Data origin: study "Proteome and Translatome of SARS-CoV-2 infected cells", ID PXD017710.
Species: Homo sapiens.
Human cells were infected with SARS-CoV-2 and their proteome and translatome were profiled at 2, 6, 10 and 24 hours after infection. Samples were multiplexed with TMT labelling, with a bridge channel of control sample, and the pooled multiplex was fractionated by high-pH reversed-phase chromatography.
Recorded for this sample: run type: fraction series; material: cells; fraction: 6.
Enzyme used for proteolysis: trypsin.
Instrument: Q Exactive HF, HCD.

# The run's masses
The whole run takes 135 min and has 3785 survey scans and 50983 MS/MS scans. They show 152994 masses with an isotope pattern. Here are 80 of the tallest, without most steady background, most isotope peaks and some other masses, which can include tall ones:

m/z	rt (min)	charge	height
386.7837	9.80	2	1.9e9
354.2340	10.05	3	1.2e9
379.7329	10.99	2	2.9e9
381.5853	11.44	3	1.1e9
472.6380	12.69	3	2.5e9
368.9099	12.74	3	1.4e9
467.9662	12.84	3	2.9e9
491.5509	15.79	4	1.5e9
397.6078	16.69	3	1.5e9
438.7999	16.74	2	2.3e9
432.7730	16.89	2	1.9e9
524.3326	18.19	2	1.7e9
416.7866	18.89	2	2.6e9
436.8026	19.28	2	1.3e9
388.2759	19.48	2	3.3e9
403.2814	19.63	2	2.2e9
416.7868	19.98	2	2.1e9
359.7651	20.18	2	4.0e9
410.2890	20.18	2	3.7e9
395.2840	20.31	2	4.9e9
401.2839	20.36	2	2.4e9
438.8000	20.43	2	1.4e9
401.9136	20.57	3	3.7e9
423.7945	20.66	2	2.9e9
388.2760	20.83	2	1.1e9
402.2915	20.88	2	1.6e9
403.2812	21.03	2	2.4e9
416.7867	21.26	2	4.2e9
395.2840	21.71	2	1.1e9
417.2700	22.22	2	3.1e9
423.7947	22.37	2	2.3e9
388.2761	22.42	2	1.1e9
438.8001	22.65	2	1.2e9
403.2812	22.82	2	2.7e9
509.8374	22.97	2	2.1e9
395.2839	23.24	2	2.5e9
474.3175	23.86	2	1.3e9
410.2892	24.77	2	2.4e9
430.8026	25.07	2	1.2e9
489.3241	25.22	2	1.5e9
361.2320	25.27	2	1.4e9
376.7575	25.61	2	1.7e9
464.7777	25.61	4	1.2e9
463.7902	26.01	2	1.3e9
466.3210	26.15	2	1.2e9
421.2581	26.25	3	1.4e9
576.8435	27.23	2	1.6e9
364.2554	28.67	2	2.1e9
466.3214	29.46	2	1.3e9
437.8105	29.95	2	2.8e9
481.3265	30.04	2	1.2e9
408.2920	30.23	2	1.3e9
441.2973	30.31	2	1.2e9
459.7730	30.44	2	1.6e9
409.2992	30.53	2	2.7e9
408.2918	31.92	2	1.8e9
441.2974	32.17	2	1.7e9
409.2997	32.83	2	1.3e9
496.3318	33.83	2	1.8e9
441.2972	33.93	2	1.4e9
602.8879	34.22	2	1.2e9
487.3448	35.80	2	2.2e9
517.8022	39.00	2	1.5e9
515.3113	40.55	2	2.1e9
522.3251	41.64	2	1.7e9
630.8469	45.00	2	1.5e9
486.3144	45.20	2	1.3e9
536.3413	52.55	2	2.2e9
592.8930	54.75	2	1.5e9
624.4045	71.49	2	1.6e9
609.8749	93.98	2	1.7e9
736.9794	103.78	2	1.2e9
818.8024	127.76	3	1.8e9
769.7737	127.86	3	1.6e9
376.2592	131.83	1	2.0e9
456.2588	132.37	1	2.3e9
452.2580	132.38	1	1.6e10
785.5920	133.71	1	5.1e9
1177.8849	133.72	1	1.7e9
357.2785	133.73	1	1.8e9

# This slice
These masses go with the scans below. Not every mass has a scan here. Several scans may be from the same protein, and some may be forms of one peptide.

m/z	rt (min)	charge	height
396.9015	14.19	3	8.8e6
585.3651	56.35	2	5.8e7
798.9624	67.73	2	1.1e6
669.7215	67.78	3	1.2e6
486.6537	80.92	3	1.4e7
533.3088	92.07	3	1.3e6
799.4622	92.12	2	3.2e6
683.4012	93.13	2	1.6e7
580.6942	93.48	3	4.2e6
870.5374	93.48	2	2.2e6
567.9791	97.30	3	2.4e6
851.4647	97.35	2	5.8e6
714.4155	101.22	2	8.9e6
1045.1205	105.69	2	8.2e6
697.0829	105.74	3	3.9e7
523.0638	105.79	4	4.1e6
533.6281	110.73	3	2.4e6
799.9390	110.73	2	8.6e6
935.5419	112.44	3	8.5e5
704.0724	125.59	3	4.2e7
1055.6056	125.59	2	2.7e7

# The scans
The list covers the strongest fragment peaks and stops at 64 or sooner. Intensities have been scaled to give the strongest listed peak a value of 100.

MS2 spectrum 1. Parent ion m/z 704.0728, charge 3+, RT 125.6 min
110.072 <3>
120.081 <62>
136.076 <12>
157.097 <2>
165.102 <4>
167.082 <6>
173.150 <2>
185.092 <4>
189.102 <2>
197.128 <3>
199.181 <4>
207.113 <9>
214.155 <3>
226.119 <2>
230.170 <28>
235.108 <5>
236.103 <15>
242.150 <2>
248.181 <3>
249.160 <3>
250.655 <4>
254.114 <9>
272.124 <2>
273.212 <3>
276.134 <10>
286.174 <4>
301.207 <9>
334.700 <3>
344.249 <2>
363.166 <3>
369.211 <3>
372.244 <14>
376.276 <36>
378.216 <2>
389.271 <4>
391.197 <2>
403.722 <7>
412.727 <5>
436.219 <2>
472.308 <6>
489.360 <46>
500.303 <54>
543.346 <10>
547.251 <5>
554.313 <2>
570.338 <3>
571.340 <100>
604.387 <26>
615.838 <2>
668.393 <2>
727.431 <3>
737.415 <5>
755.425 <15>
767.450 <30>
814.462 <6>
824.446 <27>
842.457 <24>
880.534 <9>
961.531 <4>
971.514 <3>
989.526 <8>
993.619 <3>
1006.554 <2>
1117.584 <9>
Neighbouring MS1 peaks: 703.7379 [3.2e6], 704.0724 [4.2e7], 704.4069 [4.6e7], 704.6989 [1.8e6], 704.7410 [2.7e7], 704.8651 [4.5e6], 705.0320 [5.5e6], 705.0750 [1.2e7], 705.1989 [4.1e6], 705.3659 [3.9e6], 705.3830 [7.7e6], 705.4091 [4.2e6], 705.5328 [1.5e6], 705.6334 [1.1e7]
Plausible peptides:
- [+229.1629]-AAQAPSSFQLLYDLK[+229.1629]: secure
Labelled peaks: y1 376.276, y2 489.360, y3 604.387, y4 767.450, y5 880.534, y6 993.619, b1 301.207, b2 372.244, b3 500.303, b4 571.340, b5 668.393, b6 755.425, b7 842.457, b8 989.526, b9 1117.584, b4-NH3 554.313, b6-H2O 737.415, b7-H2O 824.446, b8-H2O 971.514, a1 273.212, a2 344.249, a3 472.308, a4 543.346, a6 727.431, a7 814.462, a8 961.531, int PS-CO 157.097, int PS-H2O 167.082, int PS 185.092, int SF-CO 207.113, int QL-CO 214.155, int SF 235.108, int QL 242.150, int PSS-H2O 254.114, int PSS 272.124, int FQ 276.134, int SFQ 363.166, int PSSFQ 547.251, Imm-F 120.081, Imm-Y 136.076, intact tag 230.170

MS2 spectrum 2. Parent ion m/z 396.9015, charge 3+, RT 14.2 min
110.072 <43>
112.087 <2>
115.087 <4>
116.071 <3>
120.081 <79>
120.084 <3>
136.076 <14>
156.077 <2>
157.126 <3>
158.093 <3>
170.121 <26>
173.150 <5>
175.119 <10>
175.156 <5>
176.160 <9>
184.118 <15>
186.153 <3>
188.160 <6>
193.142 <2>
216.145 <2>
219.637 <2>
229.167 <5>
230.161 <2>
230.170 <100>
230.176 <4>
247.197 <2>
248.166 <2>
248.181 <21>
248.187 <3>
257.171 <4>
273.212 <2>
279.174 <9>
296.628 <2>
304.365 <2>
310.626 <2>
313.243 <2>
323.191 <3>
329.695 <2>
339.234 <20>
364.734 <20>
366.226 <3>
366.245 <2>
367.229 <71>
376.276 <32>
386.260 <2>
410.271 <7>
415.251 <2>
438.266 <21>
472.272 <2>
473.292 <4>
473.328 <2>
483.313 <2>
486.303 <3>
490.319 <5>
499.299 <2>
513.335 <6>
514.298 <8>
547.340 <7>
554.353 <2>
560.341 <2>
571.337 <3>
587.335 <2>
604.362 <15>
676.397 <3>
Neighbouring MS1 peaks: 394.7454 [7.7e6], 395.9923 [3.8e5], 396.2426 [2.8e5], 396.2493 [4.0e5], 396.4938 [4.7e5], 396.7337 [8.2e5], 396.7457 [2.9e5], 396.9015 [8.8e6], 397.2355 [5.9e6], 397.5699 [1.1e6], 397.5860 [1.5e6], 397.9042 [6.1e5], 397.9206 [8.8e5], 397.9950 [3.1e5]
Plausible peptides:
- [+229.1629]-HAFGGNK[+229.1629]: secure
Labelled peaks: y1 376.276, y2 490.319, y3 547.340, y4 604.362, b1 367.229, b1²⁺ 184.118, b2 438.266, b2²⁺ 219.637, y2-NH3 473.292, y4-NH3 587.335, a1 339.234, a2 410.271, Imm-H 110.072, Imm-F 120.081, intact tag 230.170

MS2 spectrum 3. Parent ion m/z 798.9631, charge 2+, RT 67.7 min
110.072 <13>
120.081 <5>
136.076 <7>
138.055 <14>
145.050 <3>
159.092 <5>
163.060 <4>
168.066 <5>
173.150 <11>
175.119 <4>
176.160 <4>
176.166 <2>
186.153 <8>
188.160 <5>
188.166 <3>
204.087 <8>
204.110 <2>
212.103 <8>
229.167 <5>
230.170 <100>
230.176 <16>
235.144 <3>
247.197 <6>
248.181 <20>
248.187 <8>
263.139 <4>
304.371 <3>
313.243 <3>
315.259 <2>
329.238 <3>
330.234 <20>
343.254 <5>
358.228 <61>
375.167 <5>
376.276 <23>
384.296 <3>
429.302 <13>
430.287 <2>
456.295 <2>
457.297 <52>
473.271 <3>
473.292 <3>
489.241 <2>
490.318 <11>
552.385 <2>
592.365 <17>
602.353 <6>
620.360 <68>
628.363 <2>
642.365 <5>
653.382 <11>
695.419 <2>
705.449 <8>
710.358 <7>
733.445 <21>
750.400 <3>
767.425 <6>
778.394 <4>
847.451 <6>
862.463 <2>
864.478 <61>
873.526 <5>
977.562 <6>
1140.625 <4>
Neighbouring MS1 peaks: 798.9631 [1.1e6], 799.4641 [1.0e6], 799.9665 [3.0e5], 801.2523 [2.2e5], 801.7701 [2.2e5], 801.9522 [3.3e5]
Plausible peptides:
- [+229.1629]-QVYIPNYNK[+229.1629]: secure
Labelled peaks: y1 376.276, y2 490.318, y3 653.382, y4 767.425, y5 864.478, y6 977.562, y7 1140.625, b1 358.228, b2 457.297, b3 620.360, b4 733.445, y2-NH3 473.292, y4-NH3 750.400, y5-NH3 847.451, b3-H2O 602.353, a1 330.234, a2 429.302, a3 592.365, a4 705.449, int PN 212.103, int VY-CO 235.144, int VY 263.139, int PNY 375.167, Imm-Y 136.076, intact tag 230.170

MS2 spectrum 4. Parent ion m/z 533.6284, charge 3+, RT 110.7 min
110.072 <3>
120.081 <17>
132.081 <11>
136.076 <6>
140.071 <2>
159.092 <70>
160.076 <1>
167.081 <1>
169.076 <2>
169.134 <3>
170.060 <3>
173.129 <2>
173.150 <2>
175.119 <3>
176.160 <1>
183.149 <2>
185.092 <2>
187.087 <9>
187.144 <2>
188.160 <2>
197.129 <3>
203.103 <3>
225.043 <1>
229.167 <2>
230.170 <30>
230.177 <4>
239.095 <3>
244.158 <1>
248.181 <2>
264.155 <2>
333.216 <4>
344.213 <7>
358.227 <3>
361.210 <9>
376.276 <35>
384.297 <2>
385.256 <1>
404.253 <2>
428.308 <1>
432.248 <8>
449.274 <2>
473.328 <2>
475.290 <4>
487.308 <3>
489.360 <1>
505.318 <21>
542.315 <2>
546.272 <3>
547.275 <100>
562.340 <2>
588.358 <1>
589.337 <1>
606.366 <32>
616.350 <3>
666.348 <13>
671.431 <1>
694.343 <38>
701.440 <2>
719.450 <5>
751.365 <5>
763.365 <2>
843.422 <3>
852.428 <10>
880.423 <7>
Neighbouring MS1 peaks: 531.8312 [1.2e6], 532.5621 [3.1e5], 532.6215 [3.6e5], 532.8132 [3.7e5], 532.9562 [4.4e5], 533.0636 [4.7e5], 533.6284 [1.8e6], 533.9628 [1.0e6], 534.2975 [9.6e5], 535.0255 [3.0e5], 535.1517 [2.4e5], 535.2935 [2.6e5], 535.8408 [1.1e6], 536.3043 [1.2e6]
Plausible peptides:
- [+229.1629]-MADFWLTEK[+229.1629]: secure
Labelled peaks: y1 376.276, y2 505.318, y3 606.366, y4 719.450, b1 361.210, b2 432.248, b3 547.275, b4 694.343, b5 880.423, y2-H2O 487.308, y2-H2O²⁺ 244.158, y3-H2O 588.358, y3-NH3 589.337, y4-H2O 701.440, a1 333.216, a2 404.253, a4 666.348, a5 852.428, Imm-F 120.081, Imm-W 159.092, intact tag 230.170

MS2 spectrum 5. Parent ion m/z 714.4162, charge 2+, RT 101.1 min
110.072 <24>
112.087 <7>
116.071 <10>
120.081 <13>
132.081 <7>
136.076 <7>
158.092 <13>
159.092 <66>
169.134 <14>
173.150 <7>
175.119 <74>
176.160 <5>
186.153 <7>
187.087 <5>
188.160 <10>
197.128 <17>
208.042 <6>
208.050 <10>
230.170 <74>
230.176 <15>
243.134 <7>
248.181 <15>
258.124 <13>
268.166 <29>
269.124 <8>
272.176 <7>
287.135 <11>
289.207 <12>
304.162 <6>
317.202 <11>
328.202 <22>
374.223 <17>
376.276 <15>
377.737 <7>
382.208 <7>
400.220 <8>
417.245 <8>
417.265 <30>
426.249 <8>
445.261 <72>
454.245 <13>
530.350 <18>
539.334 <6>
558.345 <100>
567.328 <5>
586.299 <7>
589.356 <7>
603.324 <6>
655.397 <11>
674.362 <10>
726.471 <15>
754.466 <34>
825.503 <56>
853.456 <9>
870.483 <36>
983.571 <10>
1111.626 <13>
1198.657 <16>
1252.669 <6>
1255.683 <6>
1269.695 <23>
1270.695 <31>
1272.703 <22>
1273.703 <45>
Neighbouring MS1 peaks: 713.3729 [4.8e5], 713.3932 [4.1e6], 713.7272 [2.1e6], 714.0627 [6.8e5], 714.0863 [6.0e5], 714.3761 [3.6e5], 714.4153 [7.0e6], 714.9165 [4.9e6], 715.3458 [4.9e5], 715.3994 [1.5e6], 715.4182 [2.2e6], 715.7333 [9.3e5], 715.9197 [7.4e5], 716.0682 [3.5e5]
Plausible peptides:
- [+229.1629]-SGALPVAWLER: secure
Labelled peaks: y1 175.119, y2 304.162, y3 417.245, y4 603.324, y5 674.362, y7 870.483, y8 983.571, y10 1111.626, b1 317.202, b2 374.223, b3 445.261, b4 558.345, b5 655.397, b6 754.466, b7 825.503, y1-NH3 158.092, y2-NH3 287.135, y3-NH3 400.220, y4-NH3 586.299, y7-NH3 853.456, a1 289.207, a3 417.265, a4 530.350, a6 726.471, int PV-CO 169.134, int PV 197.128, int LE 243.134, int AW 258.124, int PVA 268.166, int PVAW 454.245, int PVAWL 567.328, Imm-R-NH3 112.087, Imm-W 159.092, intact tag 230.170

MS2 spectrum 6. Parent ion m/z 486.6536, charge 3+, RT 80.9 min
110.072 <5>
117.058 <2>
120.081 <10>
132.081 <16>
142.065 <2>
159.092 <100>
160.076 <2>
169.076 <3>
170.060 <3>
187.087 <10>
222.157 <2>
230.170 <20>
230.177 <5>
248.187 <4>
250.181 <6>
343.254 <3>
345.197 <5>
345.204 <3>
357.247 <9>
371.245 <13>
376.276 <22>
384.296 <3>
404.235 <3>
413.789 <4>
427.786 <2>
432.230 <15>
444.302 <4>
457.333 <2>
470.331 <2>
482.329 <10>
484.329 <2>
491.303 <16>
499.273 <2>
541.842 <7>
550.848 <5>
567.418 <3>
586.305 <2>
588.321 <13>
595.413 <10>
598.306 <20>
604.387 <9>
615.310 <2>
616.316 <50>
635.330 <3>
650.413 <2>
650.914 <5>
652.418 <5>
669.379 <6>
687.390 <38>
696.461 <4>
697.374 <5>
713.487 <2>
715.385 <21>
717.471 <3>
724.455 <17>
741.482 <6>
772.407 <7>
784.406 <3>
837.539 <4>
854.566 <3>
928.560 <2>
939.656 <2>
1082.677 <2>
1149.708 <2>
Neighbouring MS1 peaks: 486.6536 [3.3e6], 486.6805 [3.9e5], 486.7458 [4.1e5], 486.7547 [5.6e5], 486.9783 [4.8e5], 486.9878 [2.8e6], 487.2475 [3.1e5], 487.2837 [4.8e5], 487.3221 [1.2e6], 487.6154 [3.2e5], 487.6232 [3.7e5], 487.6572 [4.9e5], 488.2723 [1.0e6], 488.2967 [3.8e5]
Plausible peptides:
- [+229.1629]-LRLEIIDK[+229.1629]: secure
Labelled peaks: y1 376.276, y2 491.303, y3 604.387, y4 717.471, b1 343.254, b2²⁺ 250.181, b4 741.482, b4²⁺ 371.245, b5 854.566, b5²⁺ 427.786, b6²⁺ 484.329, b7 1082.677, b7²⁺ 541.842, b2-NH3 482.329, b3-NH3 595.413, b4-NH3 724.455, b5-NH3 837.539, a4 713.487, intact tag 230.170

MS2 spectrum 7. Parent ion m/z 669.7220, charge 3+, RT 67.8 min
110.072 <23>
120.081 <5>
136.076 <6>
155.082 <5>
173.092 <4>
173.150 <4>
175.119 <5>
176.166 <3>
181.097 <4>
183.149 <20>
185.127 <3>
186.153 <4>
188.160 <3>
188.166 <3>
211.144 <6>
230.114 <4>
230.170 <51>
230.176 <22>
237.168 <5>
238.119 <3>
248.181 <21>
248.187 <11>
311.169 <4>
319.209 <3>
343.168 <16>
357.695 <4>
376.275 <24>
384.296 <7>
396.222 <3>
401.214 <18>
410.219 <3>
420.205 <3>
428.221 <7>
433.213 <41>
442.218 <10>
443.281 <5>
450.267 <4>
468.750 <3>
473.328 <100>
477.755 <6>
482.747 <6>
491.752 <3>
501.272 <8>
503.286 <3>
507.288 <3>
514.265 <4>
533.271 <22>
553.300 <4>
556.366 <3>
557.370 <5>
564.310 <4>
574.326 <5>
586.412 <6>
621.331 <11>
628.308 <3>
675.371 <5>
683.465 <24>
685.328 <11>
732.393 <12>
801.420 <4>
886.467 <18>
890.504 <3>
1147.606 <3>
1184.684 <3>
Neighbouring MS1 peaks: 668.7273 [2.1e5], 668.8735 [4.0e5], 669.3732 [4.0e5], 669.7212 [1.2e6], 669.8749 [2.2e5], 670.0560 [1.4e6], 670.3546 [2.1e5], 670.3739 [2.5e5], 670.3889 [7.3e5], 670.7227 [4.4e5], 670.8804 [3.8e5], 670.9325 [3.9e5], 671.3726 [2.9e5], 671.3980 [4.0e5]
Plausible peptides:
- [+229.1629]-M[+15.9949]HGGGPTVTAGLPLPK[+229.1629]: secure
Labelled peaks: y1 376.275, y2 473.328, y2²⁺ 237.168, y3 586.412, y4 683.465, b2 514.265, b4 628.308, b5 685.328, b5²⁺ 343.168, b7²⁺ 442.218, b8²⁺ 491.752, b2-CH4SO 450.267, b3-CH4SO 507.288, b4-CH4SO 564.310, b5-CH4SO 621.331, b7-H2O²⁺ 433.213, b8-H2O²⁺ 482.747, b9-H2O²⁺ 533.271, b11-CH4SO 1147.606, int GP 155.082, int TA 173.092, int LP-CO 183.149, int LP 211.144, int TAG 230.114, Imm-H 110.072, intact tag 230.170

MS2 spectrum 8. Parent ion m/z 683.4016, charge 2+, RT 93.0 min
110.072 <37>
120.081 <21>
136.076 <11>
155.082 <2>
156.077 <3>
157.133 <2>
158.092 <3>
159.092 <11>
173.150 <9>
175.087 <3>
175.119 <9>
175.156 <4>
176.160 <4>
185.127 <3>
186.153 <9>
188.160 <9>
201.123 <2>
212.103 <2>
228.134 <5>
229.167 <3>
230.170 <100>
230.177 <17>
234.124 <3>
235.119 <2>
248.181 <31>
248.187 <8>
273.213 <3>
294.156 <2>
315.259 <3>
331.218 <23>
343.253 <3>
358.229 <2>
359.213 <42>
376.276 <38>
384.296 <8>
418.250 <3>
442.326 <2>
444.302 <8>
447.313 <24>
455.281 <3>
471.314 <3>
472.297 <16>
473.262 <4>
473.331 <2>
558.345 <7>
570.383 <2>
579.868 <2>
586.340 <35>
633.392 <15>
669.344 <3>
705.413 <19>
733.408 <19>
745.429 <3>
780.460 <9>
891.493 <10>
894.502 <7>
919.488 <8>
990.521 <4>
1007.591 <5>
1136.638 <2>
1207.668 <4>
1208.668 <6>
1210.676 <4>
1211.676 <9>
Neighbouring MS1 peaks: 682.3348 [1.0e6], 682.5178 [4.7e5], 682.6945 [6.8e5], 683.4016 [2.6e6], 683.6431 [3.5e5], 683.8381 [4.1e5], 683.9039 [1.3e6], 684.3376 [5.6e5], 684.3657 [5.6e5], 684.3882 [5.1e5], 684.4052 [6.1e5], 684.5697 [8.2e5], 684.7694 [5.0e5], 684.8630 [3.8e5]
Plausible peptides:
- [+229.1629]-ELNFWAK[+229.1629]: secure
Labelled peaks: y1 376.276, y2 447.313, y3 633.392, y4 780.460, y5 894.502, y6 1007.591, b1 359.213, b2 472.297, b3 586.340, b4 733.408, b5 919.488, b6 990.521, a1 331.218, a2 444.302, a3 558.345, a4 705.413, a5 891.493, int LN 228.134, Imm-F 120.081, Imm-W 159.092, intact tag 230.170

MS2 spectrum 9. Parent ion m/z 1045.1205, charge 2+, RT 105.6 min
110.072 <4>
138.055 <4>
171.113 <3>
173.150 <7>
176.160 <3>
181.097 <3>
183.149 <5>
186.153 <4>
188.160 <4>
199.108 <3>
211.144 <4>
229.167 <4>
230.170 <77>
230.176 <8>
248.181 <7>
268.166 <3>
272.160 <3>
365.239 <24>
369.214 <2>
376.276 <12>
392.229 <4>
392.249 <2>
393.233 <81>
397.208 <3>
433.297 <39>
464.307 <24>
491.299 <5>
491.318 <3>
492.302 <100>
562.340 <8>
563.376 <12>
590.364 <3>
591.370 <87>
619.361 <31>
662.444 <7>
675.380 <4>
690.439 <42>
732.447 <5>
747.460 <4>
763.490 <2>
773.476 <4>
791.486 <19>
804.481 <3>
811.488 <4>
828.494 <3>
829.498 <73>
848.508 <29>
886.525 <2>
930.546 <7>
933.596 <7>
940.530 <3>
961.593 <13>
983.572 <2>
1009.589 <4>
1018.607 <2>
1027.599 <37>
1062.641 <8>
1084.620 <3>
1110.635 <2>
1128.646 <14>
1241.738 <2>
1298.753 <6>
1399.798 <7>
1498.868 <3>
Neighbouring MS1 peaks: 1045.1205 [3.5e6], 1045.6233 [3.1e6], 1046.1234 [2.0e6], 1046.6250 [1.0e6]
Plausible peptides:
- [+229.1629]-YVVVTGITPTPLGEGK[+229.1629]: secure
Labelled peaks: y1 376.276, y2 433.297, y3 562.340, y4 619.361, y5 732.447, y6 829.498, y7 930.546, y8 1027.599, y9 1128.646, y10 1241.738, y11 1298.753, y12 1399.798, y13 1498.868, b1 393.233, b2 492.302, b3 591.370, b4 690.439, b5 791.486, b6 848.508, b7 961.593, b8 1062.641, y6-H2O 811.488, y8-H2O 1009.589, y9-H2O 1110.635, b5-H2O 773.476, a1 365.239, a2 464.307, a3 563.376, a4 662.444, a5 763.490, a7 933.596, int GI 171.113, int TP-H2O 181.097, int PL-CO 183.149, int TP 199.108, int PL 211.144, int PLG 268.166, int TGI 272.160, int GITP 369.214, int TPTP 397.208, intact tag 230.170

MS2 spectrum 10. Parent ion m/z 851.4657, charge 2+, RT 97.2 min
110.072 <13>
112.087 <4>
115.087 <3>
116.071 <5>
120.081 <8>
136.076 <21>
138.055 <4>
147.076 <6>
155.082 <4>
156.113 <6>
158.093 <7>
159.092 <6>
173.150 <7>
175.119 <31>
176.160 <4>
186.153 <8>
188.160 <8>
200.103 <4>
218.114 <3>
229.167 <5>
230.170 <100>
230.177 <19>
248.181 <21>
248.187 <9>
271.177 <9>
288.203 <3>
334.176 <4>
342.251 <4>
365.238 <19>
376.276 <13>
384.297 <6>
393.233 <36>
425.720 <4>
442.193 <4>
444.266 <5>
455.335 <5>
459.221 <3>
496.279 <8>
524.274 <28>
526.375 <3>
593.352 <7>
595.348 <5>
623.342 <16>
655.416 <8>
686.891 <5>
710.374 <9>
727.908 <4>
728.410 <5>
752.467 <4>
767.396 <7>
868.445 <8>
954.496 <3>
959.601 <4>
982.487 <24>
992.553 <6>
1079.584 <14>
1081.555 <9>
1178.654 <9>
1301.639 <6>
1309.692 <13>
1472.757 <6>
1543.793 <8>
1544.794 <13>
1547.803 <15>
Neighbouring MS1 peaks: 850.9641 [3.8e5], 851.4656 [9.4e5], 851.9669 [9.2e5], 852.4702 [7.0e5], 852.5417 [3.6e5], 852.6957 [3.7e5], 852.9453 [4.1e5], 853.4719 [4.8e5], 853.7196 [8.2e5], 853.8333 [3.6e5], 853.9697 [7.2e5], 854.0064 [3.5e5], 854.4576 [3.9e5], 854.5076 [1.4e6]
Plausible peptides:
- [+229.1629]-YMVSGTNVYGILR: secure
Labelled peaks: y1 175.119, y2 288.203, y9 992.553, y10 1079.584, y11 1178.654, y12 1309.692, b1 393.233, b2 524.274, b3 623.342, b4 710.374, b5 767.396, b6 868.445, b7 982.487, b8 1081.555, b10 1301.639, y1-NH3 158.093, y2-NH3 271.177, a1 365.238, a2 496.279, a3 595.348, a7 954.496, int YGI 334.176, Imm-R-NH3 112.087, Imm-Y 136.076, intact tag 230.170

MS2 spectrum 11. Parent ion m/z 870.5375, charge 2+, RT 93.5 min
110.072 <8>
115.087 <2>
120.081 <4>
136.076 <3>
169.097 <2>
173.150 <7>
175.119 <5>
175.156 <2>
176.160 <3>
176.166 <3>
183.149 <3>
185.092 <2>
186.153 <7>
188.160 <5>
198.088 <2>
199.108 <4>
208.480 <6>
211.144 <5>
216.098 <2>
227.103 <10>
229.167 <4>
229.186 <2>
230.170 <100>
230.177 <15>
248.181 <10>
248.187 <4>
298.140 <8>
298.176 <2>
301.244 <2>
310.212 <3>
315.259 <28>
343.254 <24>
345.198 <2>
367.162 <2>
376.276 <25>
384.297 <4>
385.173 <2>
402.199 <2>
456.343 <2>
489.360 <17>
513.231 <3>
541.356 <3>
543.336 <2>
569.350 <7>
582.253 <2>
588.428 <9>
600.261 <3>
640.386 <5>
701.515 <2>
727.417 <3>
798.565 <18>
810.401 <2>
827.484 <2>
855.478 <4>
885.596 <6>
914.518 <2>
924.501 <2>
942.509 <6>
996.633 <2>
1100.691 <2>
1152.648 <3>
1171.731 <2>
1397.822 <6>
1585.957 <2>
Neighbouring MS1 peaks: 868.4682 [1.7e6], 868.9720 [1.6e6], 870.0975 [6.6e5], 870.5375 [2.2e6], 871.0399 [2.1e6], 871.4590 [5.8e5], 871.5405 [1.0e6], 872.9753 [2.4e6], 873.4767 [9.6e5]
Plausible peptides:
- [+229.1629]-LPEASQSPLVLK[+229.1629]: secure
Labelled peaks: y1 376.276, y2 489.360, y3 588.428, y4 701.515, y5 798.565, y6 885.596, y8 1100.691, y9 1171.731, y11 1397.822, b1 343.254, b3 569.350, b4 640.386, b5 727.417, b6 855.478, b7 942.509, b9 1152.648, y7-NH3 996.633, b7-H2O 924.501, a1 315.259, a3 541.356, a6 827.484, a7 914.518, int PEA 298.140, int SPL 298.176, int PLV 310.212, int PEAS 385.173, int PEASQ 513.231, int PEASQS 600.261, intact tag 230.170

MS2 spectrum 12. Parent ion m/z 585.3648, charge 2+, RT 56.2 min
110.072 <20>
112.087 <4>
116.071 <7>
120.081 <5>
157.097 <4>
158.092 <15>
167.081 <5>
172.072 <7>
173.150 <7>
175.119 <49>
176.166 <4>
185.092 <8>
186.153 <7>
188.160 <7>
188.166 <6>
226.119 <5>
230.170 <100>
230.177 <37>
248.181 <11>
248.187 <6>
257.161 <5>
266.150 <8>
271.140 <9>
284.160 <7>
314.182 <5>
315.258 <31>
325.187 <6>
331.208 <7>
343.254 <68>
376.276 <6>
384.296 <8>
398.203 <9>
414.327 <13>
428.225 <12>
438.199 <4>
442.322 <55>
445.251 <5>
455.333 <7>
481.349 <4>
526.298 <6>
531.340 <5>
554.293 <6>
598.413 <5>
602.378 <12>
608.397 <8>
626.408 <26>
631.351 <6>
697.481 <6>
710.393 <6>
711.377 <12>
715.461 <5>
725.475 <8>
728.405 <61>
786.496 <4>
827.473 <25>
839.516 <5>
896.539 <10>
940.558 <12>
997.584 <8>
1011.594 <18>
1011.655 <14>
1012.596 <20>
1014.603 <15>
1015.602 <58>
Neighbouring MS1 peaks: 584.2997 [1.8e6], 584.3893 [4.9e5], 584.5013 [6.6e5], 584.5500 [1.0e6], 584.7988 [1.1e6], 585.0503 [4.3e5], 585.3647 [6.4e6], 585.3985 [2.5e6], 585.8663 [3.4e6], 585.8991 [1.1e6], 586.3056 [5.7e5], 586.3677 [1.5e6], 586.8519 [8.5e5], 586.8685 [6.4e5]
Plausible peptides:
- [+229.1629]-LVPSVNGVR: secure
Labelled peaks: y1 175.119, y3 331.208, y4 445.251, y6 631.351, y7 728.405, y8 827.473, b1 343.254, b2 442.322, b4 626.408, b5 725.475, b6 839.516, b7 896.539, y1-NH3 158.092, y2-NH3 257.161, y3-NH3 314.182, y4-NH3 428.225, y7-H2O 710.393, y7-NH3 711.377, b4-H2O 608.397, a1 315.258, a2 414.327, a4 598.413, a5 697.481, int GV 157.097, int PS-H2O 167.081, int NG 172.072, int PS 185.092, int VPS-H2O 266.150, int VNG 271.140, int VPS 284.160, int PSVN 398.203, int PSVNGV 554.293, Imm-R-NH3 112.087, intact tag 230.170

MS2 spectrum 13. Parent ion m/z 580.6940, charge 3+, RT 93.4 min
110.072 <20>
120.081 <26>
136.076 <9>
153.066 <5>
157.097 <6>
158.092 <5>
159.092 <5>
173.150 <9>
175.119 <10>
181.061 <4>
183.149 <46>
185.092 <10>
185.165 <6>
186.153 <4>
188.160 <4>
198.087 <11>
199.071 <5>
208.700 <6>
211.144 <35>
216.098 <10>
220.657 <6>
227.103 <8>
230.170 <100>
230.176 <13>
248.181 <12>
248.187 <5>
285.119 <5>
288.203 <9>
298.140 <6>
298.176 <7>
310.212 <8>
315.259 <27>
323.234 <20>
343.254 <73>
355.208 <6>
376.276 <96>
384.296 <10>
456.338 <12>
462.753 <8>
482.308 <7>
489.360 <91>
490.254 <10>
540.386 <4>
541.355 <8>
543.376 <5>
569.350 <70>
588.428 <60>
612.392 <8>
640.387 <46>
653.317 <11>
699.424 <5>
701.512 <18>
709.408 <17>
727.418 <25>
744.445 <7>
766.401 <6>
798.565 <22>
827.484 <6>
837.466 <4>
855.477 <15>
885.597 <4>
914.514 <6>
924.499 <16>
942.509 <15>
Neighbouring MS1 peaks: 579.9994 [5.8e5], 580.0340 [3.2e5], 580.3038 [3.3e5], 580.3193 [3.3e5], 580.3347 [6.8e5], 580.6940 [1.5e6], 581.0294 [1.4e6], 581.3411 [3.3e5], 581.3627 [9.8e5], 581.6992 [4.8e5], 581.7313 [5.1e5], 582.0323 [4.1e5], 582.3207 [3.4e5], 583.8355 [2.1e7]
The same neutral mass as scan 11, in a different charge state and at about the same time. The peaks in common include that scan's b6, b7, y1, y2, y3, y4, y5 and y6.
Plausible peptides:
- [+229.1629]-LPEASQSPLVLK[+229.1629]: secure
Labelled peaks: y1 376.276, y2 489.360, y3 588.428, y4 701.512, y5 798.565, y6 885.597, b1 343.254, b3 569.350, b4 640.387, b5 727.418, b6 855.477, b7 942.509, b5-H2O 709.408, b6-H2O 837.466, b7-H2O 924.499, a1 315.259, a3 541.355, a4 612.392, a5 699.424, a6 827.484, a7 914.514, int SP-CO 157.097, int PL-CO 183.149, int SP 185.092, int SQ-H2O 198.087, int PL 211.144, int SQ 216.098, int PE 227.103, int PEA 298.140, int SPL 298.176, int PLV 310.212, intact tag 230.170

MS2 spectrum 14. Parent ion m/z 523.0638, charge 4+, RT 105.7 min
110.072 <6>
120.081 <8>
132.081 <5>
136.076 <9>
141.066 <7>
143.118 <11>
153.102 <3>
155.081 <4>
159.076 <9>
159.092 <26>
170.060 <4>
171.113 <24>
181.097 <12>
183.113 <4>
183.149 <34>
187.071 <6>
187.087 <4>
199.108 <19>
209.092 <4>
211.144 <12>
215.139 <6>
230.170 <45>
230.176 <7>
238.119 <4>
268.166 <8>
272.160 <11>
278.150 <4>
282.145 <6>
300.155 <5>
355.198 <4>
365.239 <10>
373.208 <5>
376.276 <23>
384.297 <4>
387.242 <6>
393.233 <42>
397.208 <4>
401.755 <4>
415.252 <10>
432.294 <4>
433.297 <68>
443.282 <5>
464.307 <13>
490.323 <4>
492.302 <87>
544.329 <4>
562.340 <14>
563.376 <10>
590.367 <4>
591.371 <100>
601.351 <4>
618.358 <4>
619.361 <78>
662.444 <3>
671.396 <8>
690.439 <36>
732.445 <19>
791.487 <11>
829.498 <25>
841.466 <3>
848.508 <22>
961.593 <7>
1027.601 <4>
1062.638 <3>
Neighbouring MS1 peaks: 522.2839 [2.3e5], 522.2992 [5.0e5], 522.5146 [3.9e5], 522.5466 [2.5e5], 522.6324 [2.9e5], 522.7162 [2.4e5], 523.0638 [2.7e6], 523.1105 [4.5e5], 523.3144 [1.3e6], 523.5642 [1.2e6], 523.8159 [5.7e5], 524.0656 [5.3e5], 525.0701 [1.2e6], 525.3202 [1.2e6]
Same neutral mass as scan 9, at another charge and at about the same time. Shared peaks include that scan's b8, y1, y2, y3, y4, y5, y6 and y8.
Plausible peptides:
- [+229.1629]-YVVVTGITPTPLGEGK[+229.1629]: secure
Labelled peaks: y1 376.276, y2 433.297, y3 562.340, y4 619.361, y5 732.445, y6 829.498, y6²⁺ 415.252, y8 1027.601, b1 393.233, b2 492.302, b3 591.371, b4 690.439, b5 791.487, b6 848.508, b7 961.593, b8 1062.638, y3-H2O 544.329, y4-H2O 601.351, a1 365.239, a2 464.307, a3 563.376, a4 662.444, int TG-H2O 141.066, int GI-CO 143.118, int TG 159.076, int GI 171.113, int TP-H2O 181.097, int PL-CO 183.149, int GE 187.071, int TP 199.108, int PL 211.144, int IT 215.139, int PLG 268.166, int TGI 272.160, int TPT-H2O 282.145, int TPT 300.155, int TGIT 373.208, int TPTP 397.208, Imm-Y 136.076, intact tag 230.170

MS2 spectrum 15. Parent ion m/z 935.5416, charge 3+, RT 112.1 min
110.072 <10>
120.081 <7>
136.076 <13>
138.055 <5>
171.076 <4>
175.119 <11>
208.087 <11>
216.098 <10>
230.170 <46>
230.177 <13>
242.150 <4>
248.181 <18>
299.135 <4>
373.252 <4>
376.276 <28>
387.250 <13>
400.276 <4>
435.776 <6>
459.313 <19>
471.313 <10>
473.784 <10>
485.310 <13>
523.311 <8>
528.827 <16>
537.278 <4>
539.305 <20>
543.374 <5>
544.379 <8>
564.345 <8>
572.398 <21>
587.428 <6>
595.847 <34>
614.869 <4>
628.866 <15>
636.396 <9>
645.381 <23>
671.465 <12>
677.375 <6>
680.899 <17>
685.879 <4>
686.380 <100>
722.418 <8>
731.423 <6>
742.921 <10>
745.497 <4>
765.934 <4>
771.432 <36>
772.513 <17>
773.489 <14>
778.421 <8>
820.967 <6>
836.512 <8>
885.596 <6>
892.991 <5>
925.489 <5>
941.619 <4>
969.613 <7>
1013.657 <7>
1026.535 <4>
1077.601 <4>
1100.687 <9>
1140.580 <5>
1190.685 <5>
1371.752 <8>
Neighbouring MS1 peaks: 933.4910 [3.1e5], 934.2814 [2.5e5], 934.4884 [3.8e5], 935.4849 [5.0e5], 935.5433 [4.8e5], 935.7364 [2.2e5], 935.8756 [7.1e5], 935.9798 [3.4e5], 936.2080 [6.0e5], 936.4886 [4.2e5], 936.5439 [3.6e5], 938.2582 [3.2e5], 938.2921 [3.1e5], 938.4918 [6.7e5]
Plausible peptides:
- [+229.1629]-K[+229.1629]GEPVSAEDLGVSGALTVLM[+15.9949]K[+229.1629]: secure
Labelled peaks: y1 376.276, y2 523.311, y3 636.396, y5 836.512, b1 587.428, b3 773.489, b3²⁺ 387.250, b4²⁺ 435.776, b5 969.613, b5²⁺ 485.310, b6²⁺ 528.827, b7²⁺ 564.345, b8²⁺ 628.866, b9 1371.752, b9²⁺ 686.380, b10²⁺ 742.921, b11²⁺ 771.432, b12²⁺ 820.967, b14²⁺ 892.991, y2-CH4SO 459.313, y3-CH4SO 572.398, y4-CH4SO 671.465, y5-CH4SO 772.513, y6-CH4SO 885.596, y8-CH4SO 1013.657, y9-CH4SO 1100.687, y13-H2O²⁺ 765.934, b9-H2O²⁺ 677.375, a3 745.497, a5 941.619, int SGA 216.098, int GAL 242.150, intact tag 230.170

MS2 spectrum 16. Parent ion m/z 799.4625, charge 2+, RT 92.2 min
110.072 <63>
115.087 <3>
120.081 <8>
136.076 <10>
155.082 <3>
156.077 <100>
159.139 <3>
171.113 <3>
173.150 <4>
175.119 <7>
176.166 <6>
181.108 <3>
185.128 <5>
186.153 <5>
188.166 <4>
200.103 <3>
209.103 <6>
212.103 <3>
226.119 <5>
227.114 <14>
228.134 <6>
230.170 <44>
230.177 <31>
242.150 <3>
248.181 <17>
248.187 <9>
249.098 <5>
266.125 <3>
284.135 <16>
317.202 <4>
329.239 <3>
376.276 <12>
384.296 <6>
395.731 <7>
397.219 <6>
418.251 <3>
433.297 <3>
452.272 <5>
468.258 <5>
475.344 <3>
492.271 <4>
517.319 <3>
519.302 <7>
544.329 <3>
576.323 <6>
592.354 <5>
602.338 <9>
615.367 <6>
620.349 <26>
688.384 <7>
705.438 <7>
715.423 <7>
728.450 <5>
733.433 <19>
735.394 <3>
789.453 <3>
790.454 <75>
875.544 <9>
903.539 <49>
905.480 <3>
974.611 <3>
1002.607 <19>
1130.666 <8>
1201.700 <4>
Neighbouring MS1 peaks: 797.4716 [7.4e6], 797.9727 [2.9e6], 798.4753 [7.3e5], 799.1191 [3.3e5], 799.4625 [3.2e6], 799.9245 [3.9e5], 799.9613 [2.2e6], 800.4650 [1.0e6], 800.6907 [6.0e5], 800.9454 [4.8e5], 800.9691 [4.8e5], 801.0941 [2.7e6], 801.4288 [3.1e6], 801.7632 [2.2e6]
Plausible peptides:
- [+229.1629]-STTTIGLVQALGAH: secure
Labelled peaks: y1 156.077, y2 227.114, y3 284.135, y4 397.219, y5 468.258, b1 317.202, b2 418.251, b3 519.302, b4 620.349, b5 733.433, b6 790.454, b7 903.539, b8 1002.607, b9 1130.666, b10 1201.700, y2-H2O 209.103, y3-H2O 266.125, b4-H2O 602.338, b5-H2O 715.423, a4 592.354, a5 705.438, a7 875.544, a8 974.611, int IG 171.113, int AL 185.128, int QA 200.103, int VQ 228.134, int ALG 242.150, Imm-H 110.072, intact tag 230.170

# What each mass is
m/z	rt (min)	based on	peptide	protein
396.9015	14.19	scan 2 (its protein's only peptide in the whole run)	[+229.1629]-HAFGGNK[+229.1629]	DHX8 (rests on one peptide)
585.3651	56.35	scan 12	[+229.1629]-LVPSVNGVR	MTHFD1
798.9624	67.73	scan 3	[+229.1629]-QVYIPNYNK[+229.1629]	MTA1
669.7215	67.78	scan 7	[+229.1629]-M[+15.9949]HGGGPTVTAGLPLPK[+229.1629]	MTHFD1
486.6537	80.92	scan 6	[+229.1629]-LRLEIIDK[+229.1629]	CLPB
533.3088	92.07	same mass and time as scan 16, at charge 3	[+229.1629]-STTTIGLVQALGAH	MTHFD1
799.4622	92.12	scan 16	[+229.1629]-STTTIGLVQALGAH	MTHFD1
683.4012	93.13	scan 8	[+229.1629]-ELNFWAK[+229.1629]	CLPB
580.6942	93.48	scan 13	[+229.1629]-LPEASQSPLVLK[+229.1629]	MTA1
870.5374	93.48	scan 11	[+229.1629]-LPEASQSPLVLK[+229.1629]	MTA1
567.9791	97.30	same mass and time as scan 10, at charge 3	[+229.1629]-YMVSGTNVYGILR	GPAA1
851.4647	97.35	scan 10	[+229.1629]-YMVSGTNVYGILR	GPAA1
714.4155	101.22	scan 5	[+229.1629]-SGALPVAWLER	GPAA1
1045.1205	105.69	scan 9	[+229.1629]-YVVVTGITPTPLGEGK[+229.1629]	MTHFD1
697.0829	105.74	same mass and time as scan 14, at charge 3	[+229.1629]-YVVVTGITPTPLGEGK[+229.1629]	MTHFD1
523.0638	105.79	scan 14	[+229.1629]-YVVVTGITPTPLGEGK[+229.1629]	MTHFD1
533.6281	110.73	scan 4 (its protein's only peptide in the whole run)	[+229.1629]-MADFWLTEK[+229.1629]	MRPL17 (rests on one peptide)
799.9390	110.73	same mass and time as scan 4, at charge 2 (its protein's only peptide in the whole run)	[+229.1629]-MADFWLTEK[+229.1629]	MRPL17 (rests on one peptide)
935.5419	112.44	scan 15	[+229.1629]-K[+229.1629]GEPVSAEDLGVSGALTVLM[+15.9949]K[+229.1629]	MTHFD1
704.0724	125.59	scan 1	[+229.1629]-AAQAPSSFQLLYDLK[+229.1629]	MTHFD1
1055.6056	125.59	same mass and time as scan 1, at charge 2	[+229.1629]-AAQAPSSFQLLYDLK[+229.1629]	MTHFD1

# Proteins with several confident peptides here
- Scans 1, 7, 9, 12, 14, 15 and 16: 6 peptides of C-1-tetrahydrofolate synthase, cytoplasmic (MTHFD1, P11586). These scans cover residues 371-400, 479-487, 596-616, 706-721 and 805-819 of its 935 residues.
- Scans 3, 11 and 13: 2 peptides of Metastasis-associated protein MTA1 (MTA1, Q13330). These scans cover residues 353-361 and 516-527 of its 715 residues.
- Scans 5 and 10: 2 peptides of GPI-anchor transamidase component GPAA1 (GPAA1, O43292). These scans cover residues 84-94 and 122-134 of its 621 residues.
- Scans 6 and 8: 2 peptides of Mitochondrial disaggregase (CLPB, Q9H078). These scans cover residues 583-589 and 678-685 of its 707 residues.